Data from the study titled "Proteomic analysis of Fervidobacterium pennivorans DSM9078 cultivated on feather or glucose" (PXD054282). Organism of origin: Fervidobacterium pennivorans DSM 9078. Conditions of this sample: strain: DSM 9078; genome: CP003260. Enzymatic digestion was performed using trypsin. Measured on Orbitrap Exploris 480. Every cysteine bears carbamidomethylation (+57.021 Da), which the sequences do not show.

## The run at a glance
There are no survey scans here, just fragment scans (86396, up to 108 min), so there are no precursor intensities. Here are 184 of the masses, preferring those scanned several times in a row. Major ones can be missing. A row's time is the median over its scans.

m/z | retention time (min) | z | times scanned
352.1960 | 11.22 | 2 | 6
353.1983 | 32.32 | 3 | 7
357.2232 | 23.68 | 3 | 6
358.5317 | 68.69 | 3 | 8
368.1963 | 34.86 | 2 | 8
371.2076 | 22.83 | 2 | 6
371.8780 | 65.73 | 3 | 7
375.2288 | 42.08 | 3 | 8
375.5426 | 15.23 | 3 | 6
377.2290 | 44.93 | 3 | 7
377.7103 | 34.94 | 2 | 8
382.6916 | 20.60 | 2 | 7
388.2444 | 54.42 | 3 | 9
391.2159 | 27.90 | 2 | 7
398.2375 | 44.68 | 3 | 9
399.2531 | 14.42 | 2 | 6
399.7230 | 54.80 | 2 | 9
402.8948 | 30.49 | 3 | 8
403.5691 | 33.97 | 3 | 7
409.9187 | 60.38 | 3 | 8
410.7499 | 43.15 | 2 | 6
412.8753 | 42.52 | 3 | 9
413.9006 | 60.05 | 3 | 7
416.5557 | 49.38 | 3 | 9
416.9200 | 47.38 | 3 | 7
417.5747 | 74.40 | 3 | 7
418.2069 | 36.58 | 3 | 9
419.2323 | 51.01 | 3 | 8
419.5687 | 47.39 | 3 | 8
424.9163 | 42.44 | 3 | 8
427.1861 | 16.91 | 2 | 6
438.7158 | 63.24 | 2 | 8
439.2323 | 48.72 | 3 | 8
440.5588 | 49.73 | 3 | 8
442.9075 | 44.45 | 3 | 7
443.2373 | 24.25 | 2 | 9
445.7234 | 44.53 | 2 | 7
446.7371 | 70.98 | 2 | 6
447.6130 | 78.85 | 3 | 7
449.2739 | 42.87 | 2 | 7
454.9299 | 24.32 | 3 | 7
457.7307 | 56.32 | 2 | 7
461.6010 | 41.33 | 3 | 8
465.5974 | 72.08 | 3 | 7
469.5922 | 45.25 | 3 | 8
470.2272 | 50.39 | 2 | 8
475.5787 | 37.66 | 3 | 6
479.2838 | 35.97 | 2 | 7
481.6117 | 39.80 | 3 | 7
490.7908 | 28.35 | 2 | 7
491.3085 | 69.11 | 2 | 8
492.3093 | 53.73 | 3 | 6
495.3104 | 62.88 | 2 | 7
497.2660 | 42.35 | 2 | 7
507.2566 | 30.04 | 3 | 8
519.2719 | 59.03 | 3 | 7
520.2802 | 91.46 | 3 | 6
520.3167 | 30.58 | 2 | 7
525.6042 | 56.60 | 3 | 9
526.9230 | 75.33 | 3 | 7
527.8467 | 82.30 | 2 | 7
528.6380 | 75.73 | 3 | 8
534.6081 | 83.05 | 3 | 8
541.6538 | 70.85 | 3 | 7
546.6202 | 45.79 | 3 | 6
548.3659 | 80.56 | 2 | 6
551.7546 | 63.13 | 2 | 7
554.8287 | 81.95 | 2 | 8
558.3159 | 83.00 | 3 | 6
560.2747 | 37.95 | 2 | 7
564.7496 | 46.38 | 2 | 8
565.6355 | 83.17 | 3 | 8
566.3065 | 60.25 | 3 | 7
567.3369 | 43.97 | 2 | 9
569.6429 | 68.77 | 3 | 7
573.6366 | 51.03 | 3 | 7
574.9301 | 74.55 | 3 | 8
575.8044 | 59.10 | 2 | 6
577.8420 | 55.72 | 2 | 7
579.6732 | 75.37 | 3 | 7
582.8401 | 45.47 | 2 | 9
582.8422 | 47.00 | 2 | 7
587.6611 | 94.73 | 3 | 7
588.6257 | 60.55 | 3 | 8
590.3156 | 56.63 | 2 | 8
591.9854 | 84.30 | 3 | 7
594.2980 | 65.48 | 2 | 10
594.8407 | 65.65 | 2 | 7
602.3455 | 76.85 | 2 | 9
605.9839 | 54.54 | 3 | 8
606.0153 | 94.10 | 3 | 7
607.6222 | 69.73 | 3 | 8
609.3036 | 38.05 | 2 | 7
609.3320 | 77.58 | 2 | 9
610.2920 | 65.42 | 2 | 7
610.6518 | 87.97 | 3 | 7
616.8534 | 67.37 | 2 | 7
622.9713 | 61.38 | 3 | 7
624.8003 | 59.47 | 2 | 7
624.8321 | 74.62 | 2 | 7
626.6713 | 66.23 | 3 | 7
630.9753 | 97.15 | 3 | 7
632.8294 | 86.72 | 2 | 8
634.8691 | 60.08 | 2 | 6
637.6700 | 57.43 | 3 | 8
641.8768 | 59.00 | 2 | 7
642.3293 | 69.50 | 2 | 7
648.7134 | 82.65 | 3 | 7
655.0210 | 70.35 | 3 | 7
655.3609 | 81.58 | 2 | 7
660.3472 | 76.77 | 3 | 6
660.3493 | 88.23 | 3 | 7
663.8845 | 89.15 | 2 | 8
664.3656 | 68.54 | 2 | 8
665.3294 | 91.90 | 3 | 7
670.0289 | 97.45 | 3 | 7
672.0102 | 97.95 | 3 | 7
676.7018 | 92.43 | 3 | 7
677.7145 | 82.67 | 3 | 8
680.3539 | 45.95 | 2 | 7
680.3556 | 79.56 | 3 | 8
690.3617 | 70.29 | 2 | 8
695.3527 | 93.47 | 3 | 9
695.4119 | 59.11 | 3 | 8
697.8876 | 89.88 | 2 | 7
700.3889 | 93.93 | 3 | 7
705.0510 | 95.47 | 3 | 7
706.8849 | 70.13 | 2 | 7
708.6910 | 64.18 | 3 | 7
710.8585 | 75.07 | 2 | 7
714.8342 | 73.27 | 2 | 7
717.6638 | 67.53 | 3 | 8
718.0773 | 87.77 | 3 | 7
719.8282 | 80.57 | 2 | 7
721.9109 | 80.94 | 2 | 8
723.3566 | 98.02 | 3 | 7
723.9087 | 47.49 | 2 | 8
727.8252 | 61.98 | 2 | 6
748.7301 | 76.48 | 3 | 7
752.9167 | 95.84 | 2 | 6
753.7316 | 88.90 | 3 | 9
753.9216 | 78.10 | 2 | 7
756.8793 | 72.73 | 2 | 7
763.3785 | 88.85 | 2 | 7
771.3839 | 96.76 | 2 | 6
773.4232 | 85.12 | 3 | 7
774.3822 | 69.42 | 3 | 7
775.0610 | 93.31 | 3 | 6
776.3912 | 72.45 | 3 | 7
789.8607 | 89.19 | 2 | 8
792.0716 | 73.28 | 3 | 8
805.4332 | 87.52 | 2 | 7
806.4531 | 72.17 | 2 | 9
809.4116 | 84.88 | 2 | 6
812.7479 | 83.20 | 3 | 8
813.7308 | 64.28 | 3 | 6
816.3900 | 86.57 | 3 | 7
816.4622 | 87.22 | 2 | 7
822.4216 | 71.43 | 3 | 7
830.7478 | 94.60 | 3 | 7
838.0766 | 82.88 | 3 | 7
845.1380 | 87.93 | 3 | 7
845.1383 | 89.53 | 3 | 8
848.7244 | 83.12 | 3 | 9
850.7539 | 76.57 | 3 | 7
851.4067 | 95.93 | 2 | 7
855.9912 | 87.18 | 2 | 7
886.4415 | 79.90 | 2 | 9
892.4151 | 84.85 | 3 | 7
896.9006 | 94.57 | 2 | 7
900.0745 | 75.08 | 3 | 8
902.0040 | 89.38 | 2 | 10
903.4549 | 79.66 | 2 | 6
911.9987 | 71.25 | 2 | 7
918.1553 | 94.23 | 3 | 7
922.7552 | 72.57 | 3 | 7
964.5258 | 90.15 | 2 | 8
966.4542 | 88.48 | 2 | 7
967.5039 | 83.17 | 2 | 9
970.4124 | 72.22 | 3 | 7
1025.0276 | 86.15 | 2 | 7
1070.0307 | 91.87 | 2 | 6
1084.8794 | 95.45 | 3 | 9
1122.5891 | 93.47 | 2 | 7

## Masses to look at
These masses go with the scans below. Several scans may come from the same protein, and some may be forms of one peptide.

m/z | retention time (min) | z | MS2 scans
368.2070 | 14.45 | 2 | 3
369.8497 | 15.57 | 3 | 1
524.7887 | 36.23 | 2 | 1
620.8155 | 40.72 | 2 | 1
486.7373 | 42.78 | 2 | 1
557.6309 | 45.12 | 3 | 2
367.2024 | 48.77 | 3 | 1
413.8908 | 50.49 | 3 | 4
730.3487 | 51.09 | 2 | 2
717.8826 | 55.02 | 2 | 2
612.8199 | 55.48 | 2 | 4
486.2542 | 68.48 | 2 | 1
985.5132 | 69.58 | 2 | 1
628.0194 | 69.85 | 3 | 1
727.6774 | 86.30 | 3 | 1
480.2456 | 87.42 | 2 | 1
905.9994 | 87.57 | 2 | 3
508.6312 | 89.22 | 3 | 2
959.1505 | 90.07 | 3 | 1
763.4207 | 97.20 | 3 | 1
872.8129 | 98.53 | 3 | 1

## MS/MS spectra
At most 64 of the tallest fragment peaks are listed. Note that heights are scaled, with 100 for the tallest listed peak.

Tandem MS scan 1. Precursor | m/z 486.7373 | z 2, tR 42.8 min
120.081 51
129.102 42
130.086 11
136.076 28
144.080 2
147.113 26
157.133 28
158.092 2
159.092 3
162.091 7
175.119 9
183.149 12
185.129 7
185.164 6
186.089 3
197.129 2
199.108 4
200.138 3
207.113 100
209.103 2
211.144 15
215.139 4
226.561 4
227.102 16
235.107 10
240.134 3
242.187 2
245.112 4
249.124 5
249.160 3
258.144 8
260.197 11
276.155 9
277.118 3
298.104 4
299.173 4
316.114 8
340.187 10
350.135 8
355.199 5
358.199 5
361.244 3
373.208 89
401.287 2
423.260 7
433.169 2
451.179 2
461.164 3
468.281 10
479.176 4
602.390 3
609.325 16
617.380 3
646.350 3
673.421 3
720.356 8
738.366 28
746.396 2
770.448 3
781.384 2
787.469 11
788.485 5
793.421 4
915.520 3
Peaks accounted for: 120.08 imm. F, 129.10 y1-H2O+, 130.09 y1-NH3+, 136.08 imm. Y, 147.11 y1+, 207.11 a2+, 235.11 b2+, 242.19 y2-H2O+, 249.12 int. FE-CO, 260.20 y2+, 277.12 int. FE, 298.10 int. EGE-H2O, 316.11 int. EGE, 350.14 int. GEY, 423.26 y3+, 479.18 int. EGEY, 609.33 y5+, 720.36 y6-H2O+, 738.37 y6+
Putative peptide: SFEGEYLK - 99%
Source protein: DUF4911 domain-containing protein (Ferpe_0371, H9UAG8)

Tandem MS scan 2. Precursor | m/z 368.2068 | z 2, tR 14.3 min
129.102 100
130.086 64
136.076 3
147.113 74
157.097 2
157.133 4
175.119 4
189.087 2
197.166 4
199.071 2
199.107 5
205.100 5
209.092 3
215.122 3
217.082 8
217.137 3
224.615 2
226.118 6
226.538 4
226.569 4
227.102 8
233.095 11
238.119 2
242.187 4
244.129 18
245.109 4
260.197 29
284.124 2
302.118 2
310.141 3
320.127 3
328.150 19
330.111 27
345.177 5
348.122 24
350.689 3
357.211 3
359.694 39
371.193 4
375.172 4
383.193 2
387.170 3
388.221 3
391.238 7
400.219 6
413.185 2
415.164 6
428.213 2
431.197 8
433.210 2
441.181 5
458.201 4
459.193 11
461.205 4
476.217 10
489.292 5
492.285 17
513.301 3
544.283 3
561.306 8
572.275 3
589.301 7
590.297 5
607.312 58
Peaks accounted for: none made
Putative peptide: unassigned

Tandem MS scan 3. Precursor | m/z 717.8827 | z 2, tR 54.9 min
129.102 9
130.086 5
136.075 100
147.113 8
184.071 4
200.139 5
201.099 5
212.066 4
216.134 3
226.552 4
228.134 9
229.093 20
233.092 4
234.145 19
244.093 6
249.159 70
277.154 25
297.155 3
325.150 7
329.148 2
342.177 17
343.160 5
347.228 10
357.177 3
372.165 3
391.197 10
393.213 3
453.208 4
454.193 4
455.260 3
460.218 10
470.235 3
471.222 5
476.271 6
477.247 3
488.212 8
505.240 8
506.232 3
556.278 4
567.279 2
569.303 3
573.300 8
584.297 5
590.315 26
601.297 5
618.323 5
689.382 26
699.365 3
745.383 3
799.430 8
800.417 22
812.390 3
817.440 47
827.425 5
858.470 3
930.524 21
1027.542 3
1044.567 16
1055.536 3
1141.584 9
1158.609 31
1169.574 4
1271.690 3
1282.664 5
Peaks accounted for: 129.10 y1-H2O+, 130.09 y1-NH3+, 136.08 imm. Y, 147.11 y1+, 200.14 int. LN-CO, 201.10 int. NN-CO, 216.13 y2-H2O+, 228.13 int. LN, 229.09 int. NN, 234.15 y2+, 244.09 int. NE, 249.16 a2+, 277.15 b2+, 325.15 int. VNE-H2O, 342.18 int. LNN, 343.16 int. VNE, 347.23 y3+, 357.18 int. NEL, 391.20 b3+, 455.26 int. LNNI, 470.24 int. NNIQ, 471.22 int. QVNE, 476.27 y4+, 477.25 a4+, 488.21 b4-NH3+, 505.24 b4+, 590.32 y5+, 601.30 b5-NH3+, 618.32 b5+, 689.38 y6+, 799.43 y7-H2O+, 800.42 y7-NH3+, 817.44 y7+, 930.52 y8+, 1027.54 y9-NH3+, 1044.57 y9+, 1141.58 y10-NH3+, 1158.61 y10+, 1271.69 y11+
Putative peptide: YLNNIQVNELSK - 99%
Source protein: Phosphate transport regulator related to PhoU (Ferpe_0820, H9UBP3)

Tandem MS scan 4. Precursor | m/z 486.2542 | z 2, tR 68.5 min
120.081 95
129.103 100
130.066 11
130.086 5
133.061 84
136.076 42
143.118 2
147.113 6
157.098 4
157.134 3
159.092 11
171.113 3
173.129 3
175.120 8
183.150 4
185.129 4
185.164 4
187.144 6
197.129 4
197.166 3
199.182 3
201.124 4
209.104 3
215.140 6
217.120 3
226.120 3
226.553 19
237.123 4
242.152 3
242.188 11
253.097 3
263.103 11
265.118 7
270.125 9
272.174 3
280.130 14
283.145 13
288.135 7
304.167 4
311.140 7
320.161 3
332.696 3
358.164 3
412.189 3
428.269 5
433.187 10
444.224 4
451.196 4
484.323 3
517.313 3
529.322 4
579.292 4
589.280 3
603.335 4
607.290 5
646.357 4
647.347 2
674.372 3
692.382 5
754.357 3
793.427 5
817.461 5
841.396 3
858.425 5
Peaks accounted for: 120.08 imm. F, 133.06 y1+, 136.08 imm. Y, 159.09 imm. W, 237.12 int. TY-CO, 242.19 b2+, 263.10 y2-NH3+, 265.12 int. TY, 270.13 int. WT-H2O, 280.13 y2+, 283.15 int. YF-CO, 288.14 int. WT, 311.14 int. YF, 412.19 int. TYF, 428.27 b3+, 529.32 b4+, 674.37 b5-H2O+, 692.38 b5+, 841.40 y6-NH3+, 858.43 y6+
Putative peptide: LKWTYFN - 99%
Source protein: Phosphate transport regulator related to PhoU (Ferpe_0820, H9UBP3)

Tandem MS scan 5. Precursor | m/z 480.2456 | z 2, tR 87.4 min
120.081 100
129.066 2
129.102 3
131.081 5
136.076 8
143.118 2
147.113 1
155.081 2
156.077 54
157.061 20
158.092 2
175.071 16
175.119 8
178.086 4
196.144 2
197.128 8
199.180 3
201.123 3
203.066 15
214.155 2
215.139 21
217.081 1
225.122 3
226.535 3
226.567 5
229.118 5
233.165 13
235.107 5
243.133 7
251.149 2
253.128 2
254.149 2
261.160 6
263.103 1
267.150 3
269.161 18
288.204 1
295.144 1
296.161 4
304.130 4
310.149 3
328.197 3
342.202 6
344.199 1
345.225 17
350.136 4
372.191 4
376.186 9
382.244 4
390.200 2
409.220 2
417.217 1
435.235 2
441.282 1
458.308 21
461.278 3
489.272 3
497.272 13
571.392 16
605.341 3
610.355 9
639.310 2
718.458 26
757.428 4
Peaks accounted for: 120.08 imm. F, 156.08 y1+, 175.07 a2+, 201.12 int. LD-CO, 203.07 b2+, 229.12 int. LD, 233.17 int. FL-CO, 235.11 int. DF-CO, 251.15 y2-H2O+, 261.16 int. FL, 263.10 int. DF, 269.16 y2+, 342.20 int. LDI, 350.14 b3+, 376.19 int. DFL, 382.24 y3+, 489.27 int. FLDI, 497.27 y4+, 610.36 y5+, 757.43 y6+
Putative peptide: SDFLDILH - 65%; or SDFLDIIH - 30%
Leucine and isoleucine cannot be told apart here.
Source protein: Phosphate transport regulator related to PhoU (Ferpe_0820, H9UBP3)

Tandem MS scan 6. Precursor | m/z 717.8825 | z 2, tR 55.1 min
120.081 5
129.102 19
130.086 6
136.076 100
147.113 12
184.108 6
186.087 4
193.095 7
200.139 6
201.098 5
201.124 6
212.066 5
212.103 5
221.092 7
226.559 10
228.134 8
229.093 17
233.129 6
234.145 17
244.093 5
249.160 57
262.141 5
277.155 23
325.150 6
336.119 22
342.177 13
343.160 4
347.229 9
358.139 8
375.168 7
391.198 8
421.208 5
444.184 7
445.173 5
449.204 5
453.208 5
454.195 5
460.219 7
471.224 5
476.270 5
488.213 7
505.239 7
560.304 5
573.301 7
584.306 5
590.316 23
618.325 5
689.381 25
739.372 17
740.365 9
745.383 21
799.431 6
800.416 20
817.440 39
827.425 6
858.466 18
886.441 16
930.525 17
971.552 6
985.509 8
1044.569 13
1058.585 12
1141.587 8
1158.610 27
Same precursor as scan 3 and at about the same time. Shared peaks include that scan's y3+, y4+, y5+, y6+, y7+, y8+, y9+ and y10+.
Peaks accounted for: 129.10 y1-H2O+, 130.09 y1-NH3+, 136.08 imm. Y, 147.11 y1+, 200.14 int. LN-CO, 201.10 int. NN-CO, 201.12 int. LS, 228.13 int. LN, 229.09 int. NN, 234.15 y2+, 244.09 int. NE, 249.16 a2+, 277.16 b2+, 325.15 int. VNE-H2O, 342.18 int. LNN, 343.16 int. VNE, 347.23 y3+, 391.20 b3+, 476.27 y4+, 488.21 b4-NH3+, 505.24 b4+, 590.32 y5+, 618.33 b5+, 689.38 y6+, 799.43 y7-H2O+, 800.42 y7-NH3+, 817.44 y7+, 930.53 y8+, 1044.57 y9+, 1141.59 y10-NH3+, 1158.61 y10+
Putative peptide: YLNNIQVNELSK - 99%
Source protein: Phosphate transport regulator related to PhoU (Ferpe_0820, H9UBP3)
Apparently also in the isolation window: NPYSIIGQGQIDK (2+), giving 212.10 b2+, 262.14 y2+, 375.17 b3+, 560.30 y5+, 745.38 b7+, 858.47 y8+, 971.55 y9+, 1058.59 y10+

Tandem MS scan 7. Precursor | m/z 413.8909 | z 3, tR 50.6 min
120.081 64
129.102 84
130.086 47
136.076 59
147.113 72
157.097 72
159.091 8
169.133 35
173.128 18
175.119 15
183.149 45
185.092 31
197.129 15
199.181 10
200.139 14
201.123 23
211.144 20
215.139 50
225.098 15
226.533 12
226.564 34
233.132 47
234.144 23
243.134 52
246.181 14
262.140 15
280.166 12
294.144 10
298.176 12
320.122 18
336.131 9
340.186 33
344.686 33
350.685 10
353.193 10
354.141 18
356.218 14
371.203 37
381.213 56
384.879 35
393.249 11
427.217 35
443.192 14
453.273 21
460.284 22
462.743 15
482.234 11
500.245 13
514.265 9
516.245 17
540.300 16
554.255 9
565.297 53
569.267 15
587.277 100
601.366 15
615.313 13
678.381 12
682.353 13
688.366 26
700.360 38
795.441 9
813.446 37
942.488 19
Peaks accounted for: 129.10 y1-H2O+, 130.09 y1-NH3+, 147.11 y1+, 157.10 a2+, 185.09 b2+, 234.14 y2+, 280.17 b3-H2O+, 294.14 y5++, 298.18 b3+, 336.13 int. SEH-H2O, 340.19 int. PLE, 350.69 y6++, 353.19 y3-H2O+, 354.14 int. SEH, 356.22 int. LEL, 371.20 y3+, 384.88 y10+++, 427.22 b4+, 453.27 int. PLEL, 462.74 y8-H2O++, 482.23 y4-H2O+, 500.25 y4+, 540.30 b5+, 569.27 y5-H2O+, 587.28 y5+, 682.35 y6-H2O+, 700.36 y6+, 795.44 y7-H2O+, 813.45 y7+, 942.49 y8+
Putative peptide: SPLELLSEHSK - 99%
Source protein: Phosphate transport regulator related to PhoU (Ferpe_0820, H9UBP3)

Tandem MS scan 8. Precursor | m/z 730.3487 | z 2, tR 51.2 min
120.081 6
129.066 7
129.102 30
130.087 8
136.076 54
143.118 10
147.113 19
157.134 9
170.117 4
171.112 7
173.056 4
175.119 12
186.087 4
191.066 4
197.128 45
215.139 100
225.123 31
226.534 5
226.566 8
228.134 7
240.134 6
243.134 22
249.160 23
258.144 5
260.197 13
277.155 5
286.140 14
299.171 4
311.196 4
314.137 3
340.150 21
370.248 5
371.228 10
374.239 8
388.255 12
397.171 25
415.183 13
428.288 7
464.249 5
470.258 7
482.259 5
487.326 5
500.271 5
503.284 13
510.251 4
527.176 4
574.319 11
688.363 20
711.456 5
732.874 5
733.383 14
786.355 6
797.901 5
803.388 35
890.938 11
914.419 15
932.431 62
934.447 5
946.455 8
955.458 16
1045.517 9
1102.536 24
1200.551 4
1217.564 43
Peaks accounted for: 129.10 y1-H2O+, 130.09 y1-NH3+, 143.12 int. GL-CO, 147.11 y1+, 171.11 int. GL, 173.06 int. DG, 186.09 int. NA, 215.14 a2+, 225.12 b2-H2O+, 243.13 b2+, 260.20 y2+, 286.14 int. IDG, 340.15 b3-H2O+, 371.23 y3-NH3+, 388.26 y3+, 397.17 b4-H2O+, 415.18 b4+, 503.28 y4+, 510.25 b5-H2O+, 574.32 y5+, 688.36 y6+, 786.36 y7-NH3+, 803.39 y7+, 914.42 y8-H2O+, 932.43 y8+, 1045.52 y9+, 1102.54 y10+, 1217.56 y11+
Putative peptide: EIDGLEDNADQLK - 99%
Source protein: Phosphate transport regulator related to PhoU (Ferpe_0820, H9UBP3)

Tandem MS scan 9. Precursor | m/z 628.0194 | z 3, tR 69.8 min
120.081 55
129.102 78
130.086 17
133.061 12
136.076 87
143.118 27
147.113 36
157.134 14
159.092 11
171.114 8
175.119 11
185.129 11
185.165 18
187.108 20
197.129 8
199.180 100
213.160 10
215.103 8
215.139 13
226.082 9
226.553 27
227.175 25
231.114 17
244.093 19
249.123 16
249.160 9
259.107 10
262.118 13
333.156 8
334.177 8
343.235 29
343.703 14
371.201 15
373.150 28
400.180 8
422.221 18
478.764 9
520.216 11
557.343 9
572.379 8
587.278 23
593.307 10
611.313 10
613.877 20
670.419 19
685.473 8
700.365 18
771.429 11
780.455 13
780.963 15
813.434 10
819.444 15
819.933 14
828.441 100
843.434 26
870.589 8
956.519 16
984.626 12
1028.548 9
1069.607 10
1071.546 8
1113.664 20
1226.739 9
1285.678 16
Against scan 7, this peptide measures about 642.39 Da heavier. Recurring here: that scan's y1+, y3+, y5+, y6+ and y7+. Moved by the same mass: scan 7's b4+ to 1069.61 (b9+ here).
Peaks accounted for: 129.10 y1-H2O+, 130.09 y1-NH3+, 136.08 imm. Y, 147.11 y1+, 199.18 a2+, 227.18 b2+, 371.20 y3+, 587.28 y5+, 700.37 y6+, 813.43 y7+, 819.44 y14-H2O++, 819.93 y14-NH3++, 828.44 y14++, 1069.61 b9+
Putative peptide: LIPYRSPLELLSEHSK - 85%
Source protein: Phosphate transport regulator related to PhoU (Ferpe_0820, H9UBP3)

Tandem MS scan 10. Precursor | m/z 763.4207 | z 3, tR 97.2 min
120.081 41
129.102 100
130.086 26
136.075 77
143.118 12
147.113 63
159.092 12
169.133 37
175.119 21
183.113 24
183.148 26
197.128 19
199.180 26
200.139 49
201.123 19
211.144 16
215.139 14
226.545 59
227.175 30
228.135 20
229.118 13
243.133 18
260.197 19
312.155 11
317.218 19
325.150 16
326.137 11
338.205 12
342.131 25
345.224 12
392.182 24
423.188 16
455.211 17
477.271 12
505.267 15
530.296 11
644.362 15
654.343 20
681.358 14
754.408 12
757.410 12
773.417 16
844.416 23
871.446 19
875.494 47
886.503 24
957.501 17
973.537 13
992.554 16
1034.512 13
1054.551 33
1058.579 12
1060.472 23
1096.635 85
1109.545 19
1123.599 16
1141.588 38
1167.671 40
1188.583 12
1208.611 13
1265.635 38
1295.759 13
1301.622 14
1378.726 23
Peaks accounted for: 175.12 y1+, 200.14 a2+, 228.14 b2+, 312.16 int. VDP, 325.15 b3-H2O+, 326.14 b3-NH3+, 342.13 int. PED, 345.22 y3+, 423.19 b4-NH3+, 455.21 int. PEDI, 644.36 y6+, 654.34 int. PEDIKA, 757.41 prec-H2O+++, 773.42 y7+, 875.49 y16++, 886.50 y8+, 973.54 y18++, 1096.64 y10+, 1167.67 y11+, 1295.76 y12+
Putative peptide: QVDPVPEDIKAPILELADAVR - 99%
Source protein: Phosphate transport regulator related to PhoU (Ferpe_0820, H9UBP3)

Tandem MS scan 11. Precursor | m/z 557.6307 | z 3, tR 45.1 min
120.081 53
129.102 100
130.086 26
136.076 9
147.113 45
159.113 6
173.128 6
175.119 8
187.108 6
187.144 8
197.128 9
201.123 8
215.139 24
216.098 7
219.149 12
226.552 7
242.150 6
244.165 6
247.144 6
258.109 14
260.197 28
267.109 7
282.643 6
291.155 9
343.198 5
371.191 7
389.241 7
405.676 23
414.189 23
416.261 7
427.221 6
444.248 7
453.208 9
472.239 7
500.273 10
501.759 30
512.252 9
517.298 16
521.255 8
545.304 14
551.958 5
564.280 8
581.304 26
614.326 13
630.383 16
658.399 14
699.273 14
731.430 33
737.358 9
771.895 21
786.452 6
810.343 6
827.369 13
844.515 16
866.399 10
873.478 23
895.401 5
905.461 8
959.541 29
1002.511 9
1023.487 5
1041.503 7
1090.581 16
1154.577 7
Peaks accounted for: 129.10 y1-H2O+, 130.09 y1-NH3+, 147.11 y1+, 159.11 int. SV-CO, 187.11 int. SV, 187.14 int. IT-CO, 197.13 int. IT-H2O, 215.14 int. IT, 242.15 int. IQ, 258.11 int. QE, 260.20 y2+, 267.11 int. EH, 282.64 b5-NH3++, 291.16 b5++, 343.20 int. TIQ, 371.19 int. IQE, 389.24 y3+, 405.68 b7-NH3++, 414.19 b7++, 427.22 b4-NH3+, 444.25 b4+, 453.21 int. SVEH, 472.24 int. TIQE, 500.27 y4-NH3+, 512.25 b9-H2O++, 517.30 y4+, 521.26 b9++, 551.96 prec-NH3+++, 564.28 b5-NH3+, 581.30 b5+, 614.33 y10++, 630.38 y5+, 731.43 y6+, 771.90 y13++, 810.34 b7-NH3+, 827.37 b7+, 844.52 y7+, 959.54 y8+, 1023.49 b9-H2O+, 1041.50 b9+, 1090.58 y9+, 1154.58 b10+
Putative peptide: KSVEHMDITIQELK - 99%
Source protein: Phosphate transport regulator related to PhoU (Ferpe_0820, H9UBP3)

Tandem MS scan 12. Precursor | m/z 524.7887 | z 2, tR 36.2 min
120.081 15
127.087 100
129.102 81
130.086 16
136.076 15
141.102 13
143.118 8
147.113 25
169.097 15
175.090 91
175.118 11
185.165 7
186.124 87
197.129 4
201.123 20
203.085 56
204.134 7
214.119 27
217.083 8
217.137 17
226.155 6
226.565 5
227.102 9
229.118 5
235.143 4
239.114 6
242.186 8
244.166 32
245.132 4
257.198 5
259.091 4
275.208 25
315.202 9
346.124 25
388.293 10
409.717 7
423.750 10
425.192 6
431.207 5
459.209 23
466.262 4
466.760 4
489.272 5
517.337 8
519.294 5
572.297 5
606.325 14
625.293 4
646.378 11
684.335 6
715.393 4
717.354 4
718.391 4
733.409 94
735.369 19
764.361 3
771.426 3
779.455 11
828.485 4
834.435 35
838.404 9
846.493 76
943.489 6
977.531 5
Peaks accounted for: 120.08 imm. F, 129.10 y1-H2O+, 130.09 y1-NH3+, 147.11 y1+, 197.13 b2-H2O+, 226.16 y2-H2O+, 244.17 y2+, 315.20 y3+, 519.29 y5+, 606.33 y6+, 717.35 y7-H2O+, 735.37 y7+, 834.44 y8+
Putative peptide: TIVESGFAPK - 98%
Source protein: a variant or close relative of Phosphate transport regulator related to PhoU (Ferpe_0820, H9UBP3)

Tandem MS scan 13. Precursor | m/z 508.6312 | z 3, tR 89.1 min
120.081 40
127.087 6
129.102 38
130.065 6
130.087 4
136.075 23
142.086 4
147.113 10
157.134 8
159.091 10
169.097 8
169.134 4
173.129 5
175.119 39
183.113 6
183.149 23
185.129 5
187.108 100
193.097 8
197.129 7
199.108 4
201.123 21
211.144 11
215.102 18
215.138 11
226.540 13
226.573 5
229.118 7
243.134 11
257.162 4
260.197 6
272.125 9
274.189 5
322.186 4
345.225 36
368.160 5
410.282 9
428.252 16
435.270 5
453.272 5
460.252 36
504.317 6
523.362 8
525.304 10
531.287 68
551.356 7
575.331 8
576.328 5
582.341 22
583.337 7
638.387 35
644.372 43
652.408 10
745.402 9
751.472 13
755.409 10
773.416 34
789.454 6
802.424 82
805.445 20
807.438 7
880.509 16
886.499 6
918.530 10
Relative to scan 10, this peptide measures about 764.37 Da lighter. The peaks in common include that scan's y1+, y3+, y6+, y7+ and y8+.
Peaks accounted for: 175.12 y1+, 201.12 a2+, 229.12 b2+, 257.16 y2-NH3+, 274.19 y2+, 345.23 y3+, 428.25 b4+, 453.27 int. PILE, 460.25 y4+, 525.30 b5+, 531.29 y5+, 575.33 y11-H2O++, 638.39 b6+, 644.37 y6+, 751.47 b7+, 755.41 y7-H2O+, 773.42 y7+, 880.51 b8+, 886.50 y8+
Putative peptide: DIKAPILELADAVR - 99%
Source protein: Phosphate transport regulator related to PhoU (Ferpe_0820, H9UBP3)

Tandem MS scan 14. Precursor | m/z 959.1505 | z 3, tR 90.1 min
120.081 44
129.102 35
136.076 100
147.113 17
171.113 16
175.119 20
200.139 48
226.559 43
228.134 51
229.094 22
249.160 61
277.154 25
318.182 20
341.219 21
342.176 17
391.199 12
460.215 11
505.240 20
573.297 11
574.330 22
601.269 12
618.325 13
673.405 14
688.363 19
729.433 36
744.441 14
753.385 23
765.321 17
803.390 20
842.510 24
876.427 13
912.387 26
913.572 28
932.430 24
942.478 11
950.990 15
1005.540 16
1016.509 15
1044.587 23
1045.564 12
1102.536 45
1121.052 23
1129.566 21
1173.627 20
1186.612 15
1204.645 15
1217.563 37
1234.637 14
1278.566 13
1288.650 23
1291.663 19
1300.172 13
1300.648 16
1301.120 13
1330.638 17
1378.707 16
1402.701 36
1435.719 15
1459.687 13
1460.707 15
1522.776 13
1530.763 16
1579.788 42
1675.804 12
Relative to scan 8, this peptide measures about 1415.75 Da heavier. The peaks in common include that scan's y1+, y6+, y7+, y8+, y10+ and y11+.
Peaks accounted for: 129.10 y1-H2O+, 136.08 imm. Y, 147.11 y1+, 249.16 a2+, 277.15 b2+, 341.22 int. IQV, 342.18 int. LNN, 391.20 b3+, 505.24 b4+, 618.33 b5+, 688.36 y6+, 803.39 y7+, 932.43 y8+, 942.48 b8-NH3+, 1102.54 y10+, 1121.05 y20-NH3++, 1129.57 y20++, 1217.56 y11+, 1288.65 b11+, 1330.64 y12+, 1459.69 y13+
Putative peptide: YLNNIQVNELSKEIDGLEDNADQLK - 99%
Source protein: Phosphate transport regulator related to PhoU (Ferpe_0820, H9UBP3)

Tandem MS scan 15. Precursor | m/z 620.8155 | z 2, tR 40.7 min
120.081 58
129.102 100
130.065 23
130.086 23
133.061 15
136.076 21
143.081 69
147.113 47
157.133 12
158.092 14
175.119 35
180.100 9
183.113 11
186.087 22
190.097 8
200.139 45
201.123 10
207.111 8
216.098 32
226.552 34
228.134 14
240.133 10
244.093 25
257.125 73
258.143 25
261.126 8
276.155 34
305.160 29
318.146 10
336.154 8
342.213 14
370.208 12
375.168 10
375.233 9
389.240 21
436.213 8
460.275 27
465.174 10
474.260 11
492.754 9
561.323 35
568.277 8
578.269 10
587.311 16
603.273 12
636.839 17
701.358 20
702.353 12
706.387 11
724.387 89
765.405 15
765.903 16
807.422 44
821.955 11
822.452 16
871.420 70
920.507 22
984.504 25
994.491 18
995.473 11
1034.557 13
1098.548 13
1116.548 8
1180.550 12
Peaks accounted for: 129.10 y1-H2O+, 130.09 y1-NH3+, 136.08 imm. Y, 143.08 b2+, 147.11 y1+, 158.09 int. AN-CO, 186.09 int. AN, 200.14 int. NL-CO, 228.13 int. NL, 257.13 b3+, 258.14 y2-H2O+, 261.13 int. LM[Oxidation], 276.16 y2+, 318.15 int. YTA-H2O, 336.15 int. YTA, 342.21 a4+, 370.21 b4+, 375.17 int. NLM[Oxidation], 389.24 y3+, 436.21 y7++, 460.28 y4+, 492.75 y8++, 561.32 y5+, 724.39 y6+, 807.42 y7-CH4SO+, 871.42 y7+, 920.51 y8-CH4SO+, 984.50 y8+, 1098.55 y9+
Putative peptide: AANLM[Oxidation]YTAIEK - 99%
Source protein: Phosphate transport regulator related to PhoU (Ferpe_0820, H9UBP3)

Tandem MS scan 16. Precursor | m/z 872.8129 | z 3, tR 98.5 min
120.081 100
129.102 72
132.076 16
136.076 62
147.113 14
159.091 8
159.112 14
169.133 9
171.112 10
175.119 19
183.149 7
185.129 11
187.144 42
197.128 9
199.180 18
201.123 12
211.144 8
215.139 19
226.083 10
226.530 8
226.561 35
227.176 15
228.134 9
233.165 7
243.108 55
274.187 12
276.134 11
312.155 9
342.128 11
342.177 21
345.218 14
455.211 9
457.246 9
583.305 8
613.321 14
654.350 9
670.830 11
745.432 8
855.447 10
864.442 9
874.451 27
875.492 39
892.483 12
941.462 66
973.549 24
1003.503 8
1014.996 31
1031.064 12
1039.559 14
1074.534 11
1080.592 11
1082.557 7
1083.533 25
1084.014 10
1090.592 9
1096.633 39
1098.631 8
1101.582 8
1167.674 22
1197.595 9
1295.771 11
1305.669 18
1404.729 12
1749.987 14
Relative to scan 10, the neutral mass is about 328.18 Da heavier. Recurring here: that scan's y1+, y10+, y11+, y12+, y16++ and y18++.
Peaks accounted for: 175.12 y1+, 187.14 a2+, 197.13 b2-H2O+, 215.14 b2+, 274.19 y2+, 312.16 b3-NH3+, 342.13 int. PED, 342.18 int. NQV, 455.21 int. PEDI, 583.31 int. PEDIK, 654.35 int. PEDIKA, 875.49 y16++, 973.55 y18++, 1031.06 y19++, 1080.59 y20++, 1096.63 y10+, 1167.67 y11+, 1295.77 y12+, 1749.99 y16+
Putative peptide: TINQVDPVPEDIKAPILELADAVR - 90%
Source protein: Phosphate transport regulator related to PhoU (Ferpe_0820, H9UBP3)

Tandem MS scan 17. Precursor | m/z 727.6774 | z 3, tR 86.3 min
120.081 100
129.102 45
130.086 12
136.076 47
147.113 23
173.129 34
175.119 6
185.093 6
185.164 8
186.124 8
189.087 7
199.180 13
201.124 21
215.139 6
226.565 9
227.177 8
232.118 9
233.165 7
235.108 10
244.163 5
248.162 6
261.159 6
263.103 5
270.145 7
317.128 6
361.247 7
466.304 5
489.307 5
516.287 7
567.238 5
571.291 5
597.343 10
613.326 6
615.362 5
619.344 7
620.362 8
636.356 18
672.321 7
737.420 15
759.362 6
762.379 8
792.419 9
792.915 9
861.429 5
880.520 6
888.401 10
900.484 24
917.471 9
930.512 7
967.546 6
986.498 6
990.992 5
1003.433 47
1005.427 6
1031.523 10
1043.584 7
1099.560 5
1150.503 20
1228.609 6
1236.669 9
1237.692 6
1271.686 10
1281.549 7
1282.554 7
Peaks accounted for: none made
Putative peptide: unidentified

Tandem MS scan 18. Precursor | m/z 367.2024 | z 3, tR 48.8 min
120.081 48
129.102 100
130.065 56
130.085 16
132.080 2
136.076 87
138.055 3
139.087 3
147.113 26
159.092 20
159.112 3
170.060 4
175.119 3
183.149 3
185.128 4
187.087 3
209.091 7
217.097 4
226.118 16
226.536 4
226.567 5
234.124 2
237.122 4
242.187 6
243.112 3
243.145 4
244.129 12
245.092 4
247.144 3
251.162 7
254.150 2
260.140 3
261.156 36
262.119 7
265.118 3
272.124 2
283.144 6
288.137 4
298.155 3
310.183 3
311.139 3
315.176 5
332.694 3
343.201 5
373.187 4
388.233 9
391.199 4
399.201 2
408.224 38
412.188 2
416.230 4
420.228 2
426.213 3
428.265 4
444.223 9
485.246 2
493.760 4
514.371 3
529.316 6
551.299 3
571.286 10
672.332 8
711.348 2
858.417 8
Against scan 4, the neutral mass is about 128.09 Da heavier. Shared peaks include scan 4's b2+, b3+ and b4+. Shifted by that mass: scan 4's y1+ to 261.16 (y2+ here), y2+ to 408.22 (y3+ here).
Peaks accounted for: 120.08 imm. F, 129.10 y1-H2O+, 130.09 y1-NH3+, 136.08 imm. Y, 147.11 y1+, 159.09 imm. W, 234.12 int. FN-CO, 237.12 int. TY-CO, 242.19 b2+, 243.15 y2-H2O+, 244.13 y2-NH3+, 260.14 int. WT-CO, 261.16 y2+, 262.12 int. FN, 265.12 int. TY, 283.14 int. YF-CO, 288.14 int. WT, 311.14 int. YF, 391.20 y3-NH3+, 408.22 y3+, 412.19 int. TYF, 416.23 int. KWT, 420.23 b6++, 428.27 b3+, 485.25 y7-NH3++, 493.76 y7++, 529.32 b4+, 571.29 y4+, 672.33 y5+, 858.42 y6+
Putative peptide: LKWTYFNK - 99%
Source protein: Phosphate transport regulator related to PhoU (Ferpe_0820, H9UBP3)

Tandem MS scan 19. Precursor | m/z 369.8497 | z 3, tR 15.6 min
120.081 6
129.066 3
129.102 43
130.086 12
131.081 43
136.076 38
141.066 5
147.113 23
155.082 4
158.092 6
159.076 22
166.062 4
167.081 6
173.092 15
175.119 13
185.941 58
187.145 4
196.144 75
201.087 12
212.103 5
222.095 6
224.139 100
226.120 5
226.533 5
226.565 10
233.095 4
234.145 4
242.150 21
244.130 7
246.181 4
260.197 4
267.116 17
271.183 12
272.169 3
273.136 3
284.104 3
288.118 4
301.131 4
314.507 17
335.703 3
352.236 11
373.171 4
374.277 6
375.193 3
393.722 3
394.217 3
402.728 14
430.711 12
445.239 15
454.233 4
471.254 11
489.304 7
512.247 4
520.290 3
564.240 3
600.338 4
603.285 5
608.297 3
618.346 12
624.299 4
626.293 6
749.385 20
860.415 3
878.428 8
Peaks accounted for: none made
Putative peptide: unidentified

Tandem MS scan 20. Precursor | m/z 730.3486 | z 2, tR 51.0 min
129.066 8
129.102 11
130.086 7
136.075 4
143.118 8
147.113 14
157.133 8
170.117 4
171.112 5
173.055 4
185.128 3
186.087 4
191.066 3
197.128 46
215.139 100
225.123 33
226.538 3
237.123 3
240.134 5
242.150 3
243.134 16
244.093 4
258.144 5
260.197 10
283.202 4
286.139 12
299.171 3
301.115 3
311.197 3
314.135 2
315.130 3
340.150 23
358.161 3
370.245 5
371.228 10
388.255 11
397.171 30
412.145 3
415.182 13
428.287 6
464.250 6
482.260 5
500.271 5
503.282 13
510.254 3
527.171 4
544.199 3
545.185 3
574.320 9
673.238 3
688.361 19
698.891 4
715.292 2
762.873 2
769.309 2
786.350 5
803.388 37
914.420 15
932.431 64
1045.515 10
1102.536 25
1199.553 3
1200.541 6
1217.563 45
The same precursor as scan 8 and at about the same time. Recurring here: that scan's y4+, y5+, y6+, y7+, y8+, y9+, y10+ and y11+.
Peaks accounted for: 129.10 y1-H2O+, 130.09 y1-NH3+, 143.12 int. GL-CO, 147.11 y1+, 171.11 int. GL, 173.06 int. DG, 186.09 int. NA, 215.14 a2+, 225.12 b2-H2O+, 242.15 int. QL, 243.13 b2+, 244.09 int. DQ, 260.20 y2+, 286.14 int. IDG, 301.12 int. DNA, 315.13 int. ADQ, 340.15 b3-H2O+, 358.16 b3+, 370.25 y3-H2O+, 371.23 y3-NH3+, 388.26 y3+, 397.17 b4-H2O+, 415.18 b4+, 503.28 y4+, 510.25 b5-H2O+, 574.32 y5+, 688.36 y6+, 803.39 y7+, 914.42 y8-H2O+, 932.43 y8+, 1045.52 y9+, 1102.54 y10+, 1199.55 y11-H2O+, 1200.54 y11-NH3+, 1217.56 y11+
Putative peptide: EIDGLEDNADQLK - 99%
Source protein: Phosphate transport regulator related to PhoU (Ferpe_0820, H9UBP3)

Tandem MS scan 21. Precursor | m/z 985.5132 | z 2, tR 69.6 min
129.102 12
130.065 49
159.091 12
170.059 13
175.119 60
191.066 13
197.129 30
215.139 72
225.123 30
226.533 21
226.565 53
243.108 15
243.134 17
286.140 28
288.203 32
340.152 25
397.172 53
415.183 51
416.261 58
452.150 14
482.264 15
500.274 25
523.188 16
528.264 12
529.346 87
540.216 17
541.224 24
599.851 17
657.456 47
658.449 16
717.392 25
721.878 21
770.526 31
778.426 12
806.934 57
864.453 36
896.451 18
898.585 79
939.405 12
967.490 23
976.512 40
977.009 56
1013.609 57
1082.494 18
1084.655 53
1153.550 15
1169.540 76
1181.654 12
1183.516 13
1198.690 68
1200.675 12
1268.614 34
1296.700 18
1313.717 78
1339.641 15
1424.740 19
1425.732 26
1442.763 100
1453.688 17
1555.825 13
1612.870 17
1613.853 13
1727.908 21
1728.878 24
Relative to scan 8, this peptide measures about 510.33 Da heavier. The peaks in common include that scan's b2+ and b4+. Moved by the same mass: scan 8's y2+ to 770.53 (y6+ here), y3+ to 898.59 (y7+ here), y4+ to 1013.61 (y8+ here), y5+ to 1084.66 (y9+ here), y6+ to 1198.69 (y10+ here).
Peaks accounted for: 175.12 y1+, 215.14 a2+, 225.12 b2-H2O+, 243.13 b2+, 286.14 int. IDG, 288.20 y2+, 340.15 b3-H2O+, 397.17 b4-H2O+, 415.18 b4+, 416.26 y3+, 500.27 a5+, 528.26 b5+, 529.35 y4+, 599.85 y10++, 721.88 y12++, 770.53 y6+, 778.43 y13++, 806.93 y14++, 864.45 y15++, 898.59 y7+, 939.41 b9-H2O+, 976.51 prec-H2O++, 977.01 prec-NH3++, 1013.61 y8+, 1084.66 y9+, 1181.65 y10-NH3+, 1198.69 y10+, 1296.70 y11-NH3+, 1313.72 y11+, 1424.74 y12-H2O+, 1425.73 y12-NH3+, 1442.76 y12+, 1612.87 y14+, 1727.91 y15+
Putative peptide: EIDGLEDNADQLKLQLR - 99%
Source protein: Phosphate transport regulator related to PhoU (Ferpe_0820, H9UBP3)

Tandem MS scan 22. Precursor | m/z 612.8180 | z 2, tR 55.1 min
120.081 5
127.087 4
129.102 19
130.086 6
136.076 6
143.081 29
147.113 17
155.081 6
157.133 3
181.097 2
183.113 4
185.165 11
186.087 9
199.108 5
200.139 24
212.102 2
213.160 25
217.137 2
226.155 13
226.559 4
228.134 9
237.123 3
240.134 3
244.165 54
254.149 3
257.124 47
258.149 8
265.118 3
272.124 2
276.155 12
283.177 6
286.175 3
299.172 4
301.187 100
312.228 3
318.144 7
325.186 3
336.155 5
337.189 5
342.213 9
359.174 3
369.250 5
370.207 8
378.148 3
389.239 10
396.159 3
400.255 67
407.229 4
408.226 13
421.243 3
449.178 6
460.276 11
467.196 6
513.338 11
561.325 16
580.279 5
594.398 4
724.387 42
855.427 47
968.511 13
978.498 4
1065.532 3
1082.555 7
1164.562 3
Relative to scan 15, the neutral mass is about 16.00 Da lighter. Recurring here: that scan's b3+, b4+, y1+, y2+, y3+, y4+, y5+ and y6+. Shifted by that mass: scan 15's y7+ to 855.43, y8+ to 968.51, y9+ to 1082.56.
Peaks accounted for: 129.10 y1-H2O+, 130.09 y1-NH3+, 136.08 imm. Y, 143.08 b2+, 147.11 y1+, 257.12 b3+, 276.16 y2+, 286.18 int. TAI, 299.17 int. ANL, 318.14 int. YTA-H2O, 336.16 int. YTA, 342.21 a4+, 359.17 int. NLM, 370.21 b4+, 378.15 int. MYT-H2O, 389.24 y3+, 396.16 int. MYT, 460.28 y4+, 467.20 int. MYTA, 561.33 y5+, 724.39 y6+, 855.43 y7+, 968.51 y8+, 1065.53 y9-NH3+, 1082.56 y9+
Putative peptide: AANLMYTAIEK - 99%
Source protein: Phosphate transport regulator related to PhoU (Ferpe_0820, H9UBP3)

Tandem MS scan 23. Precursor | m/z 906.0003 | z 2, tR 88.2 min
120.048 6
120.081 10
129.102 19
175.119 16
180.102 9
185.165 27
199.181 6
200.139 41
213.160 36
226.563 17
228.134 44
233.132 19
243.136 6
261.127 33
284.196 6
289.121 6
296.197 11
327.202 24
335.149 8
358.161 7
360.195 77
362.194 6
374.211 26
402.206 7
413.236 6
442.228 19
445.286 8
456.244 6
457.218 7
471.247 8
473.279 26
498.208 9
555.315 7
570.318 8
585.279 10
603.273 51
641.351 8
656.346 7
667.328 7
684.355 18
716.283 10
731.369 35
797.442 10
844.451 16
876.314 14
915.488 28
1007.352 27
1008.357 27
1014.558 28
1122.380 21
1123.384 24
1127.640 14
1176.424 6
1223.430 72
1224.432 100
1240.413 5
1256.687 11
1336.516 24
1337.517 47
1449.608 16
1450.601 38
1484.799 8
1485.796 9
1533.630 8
Peaks accounted for: 200.14 a2+, 228.13 b2+, 284.20 int. IVA, 327.20 b3+, 358.16 int. DLE, 442.23 b4+, 471.25 int. DLEI, 555.32 b5+, 603.27 y7+, 667.33 b6-NH3+, 684.36 b6+, 731.37 y8+, 797.44 b7+, 844.45 y9+, 915.49 y10+, 1014.56 y11+, 1127.64 y12+, 1256.69 y13+, 1484.80 y15+, 1485.80 y15+ isotope
Putative peptide: NLVDLEIVALKPNTGSAG - 99%
Source protein: DUF4911 domain-containing protein (Ferpe_0371, H9UAG8)
Apparently also in the isolation window: VLM[Oxidation]LITDMCSMYCR (2+), giving 175.12 y1+, 213.16 b2+, 335.15 y2+, 360.20 b3+, 473.28 b4+, 716.28 y5+, 876.31 y6+, 1007.35 y7+, 1122.38 y8+, 1223.43 y9+, 1336.52 y10+

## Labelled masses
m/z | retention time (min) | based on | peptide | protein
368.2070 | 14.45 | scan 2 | unassigned | -
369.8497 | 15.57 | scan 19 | unassigned | -
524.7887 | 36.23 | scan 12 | TIVESGFAPK | a variant or close relative of Phosphate transport regulator related to PhoU (H9UBP3)
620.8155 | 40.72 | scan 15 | AANLM[Oxidation]YTAIEK | Phosphate transport regulator related to PhoU (H9UBP3)
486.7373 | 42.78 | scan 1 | SFEGEYLK | DUF4911 domain-containing protein (H9UAG8)
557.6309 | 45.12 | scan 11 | KSVEHMDITIQELK | Phosphate transport regulator related to PhoU (H9UBP3)
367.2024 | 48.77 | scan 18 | LKWTYFNK | Phosphate transport regulator related to PhoU (H9UBP3)
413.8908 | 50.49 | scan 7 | SPLELLSEHSK | Phosphate transport regulator related to PhoU (H9UBP3)
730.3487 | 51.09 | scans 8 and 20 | EIDGLEDNADQLK | Phosphate transport regulator related to PhoU (H9UBP3)
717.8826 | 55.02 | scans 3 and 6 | YLNNIQVNELSK | Phosphate transport regulator related to PhoU (H9UBP3)
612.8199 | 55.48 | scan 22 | AANLMYTAIEK | Phosphate transport regulator related to PhoU (H9UBP3)
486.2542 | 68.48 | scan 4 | LKWTYFN | Phosphate transport regulator related to PhoU (H9UBP3)
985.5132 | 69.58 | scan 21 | EIDGLEDNADQLKLQLR | Phosphate transport regulator related to PhoU (H9UBP3)
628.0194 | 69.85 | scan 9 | LIPYRSPLELLSEHSK | Phosphate transport regulator related to PhoU (H9UBP3)
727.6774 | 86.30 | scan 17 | unassigned | -
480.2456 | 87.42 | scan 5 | SDFLDILH (I or L uncertain) | Phosphate transport regulator related to PhoU (H9UBP3)
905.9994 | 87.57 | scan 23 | NLVDLEIVALKPNTGSAG | DUF4911 domain-containing protein (H9UAG8)
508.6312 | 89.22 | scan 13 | DIKAPILELADAVR | Phosphate transport regulator related to PhoU (H9UBP3)
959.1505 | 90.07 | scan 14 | YLNNIQVNELSKEIDGLEDNADQLK | Phosphate transport regulator related to PhoU (H9UBP3)
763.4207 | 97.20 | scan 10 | QVDPVPEDIKAPILELADAVR | Phosphate transport regulator related to PhoU (H9UBP3)
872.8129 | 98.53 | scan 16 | TINQVDPVPEDIKAPILELADAVR | Phosphate transport regulator related to PhoU (H9UBP3)

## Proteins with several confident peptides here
- Scans 1 and 23: 2 peptides of DUF4911 domain-containing protein (Ferpe_0371, H9UAG8). These scans cover residues 44-51 and 71-88 of its 88 residues.
- Scans 3, 4, 5, 6, 7, 8, 9, 10, 11, 12, 13, 14, 15, 16, 18, 20, 21 and 22: 15 peptides of Phosphate transport regulator related to PhoU (Ferpe_0820, H9UBP3) or of its close relatives.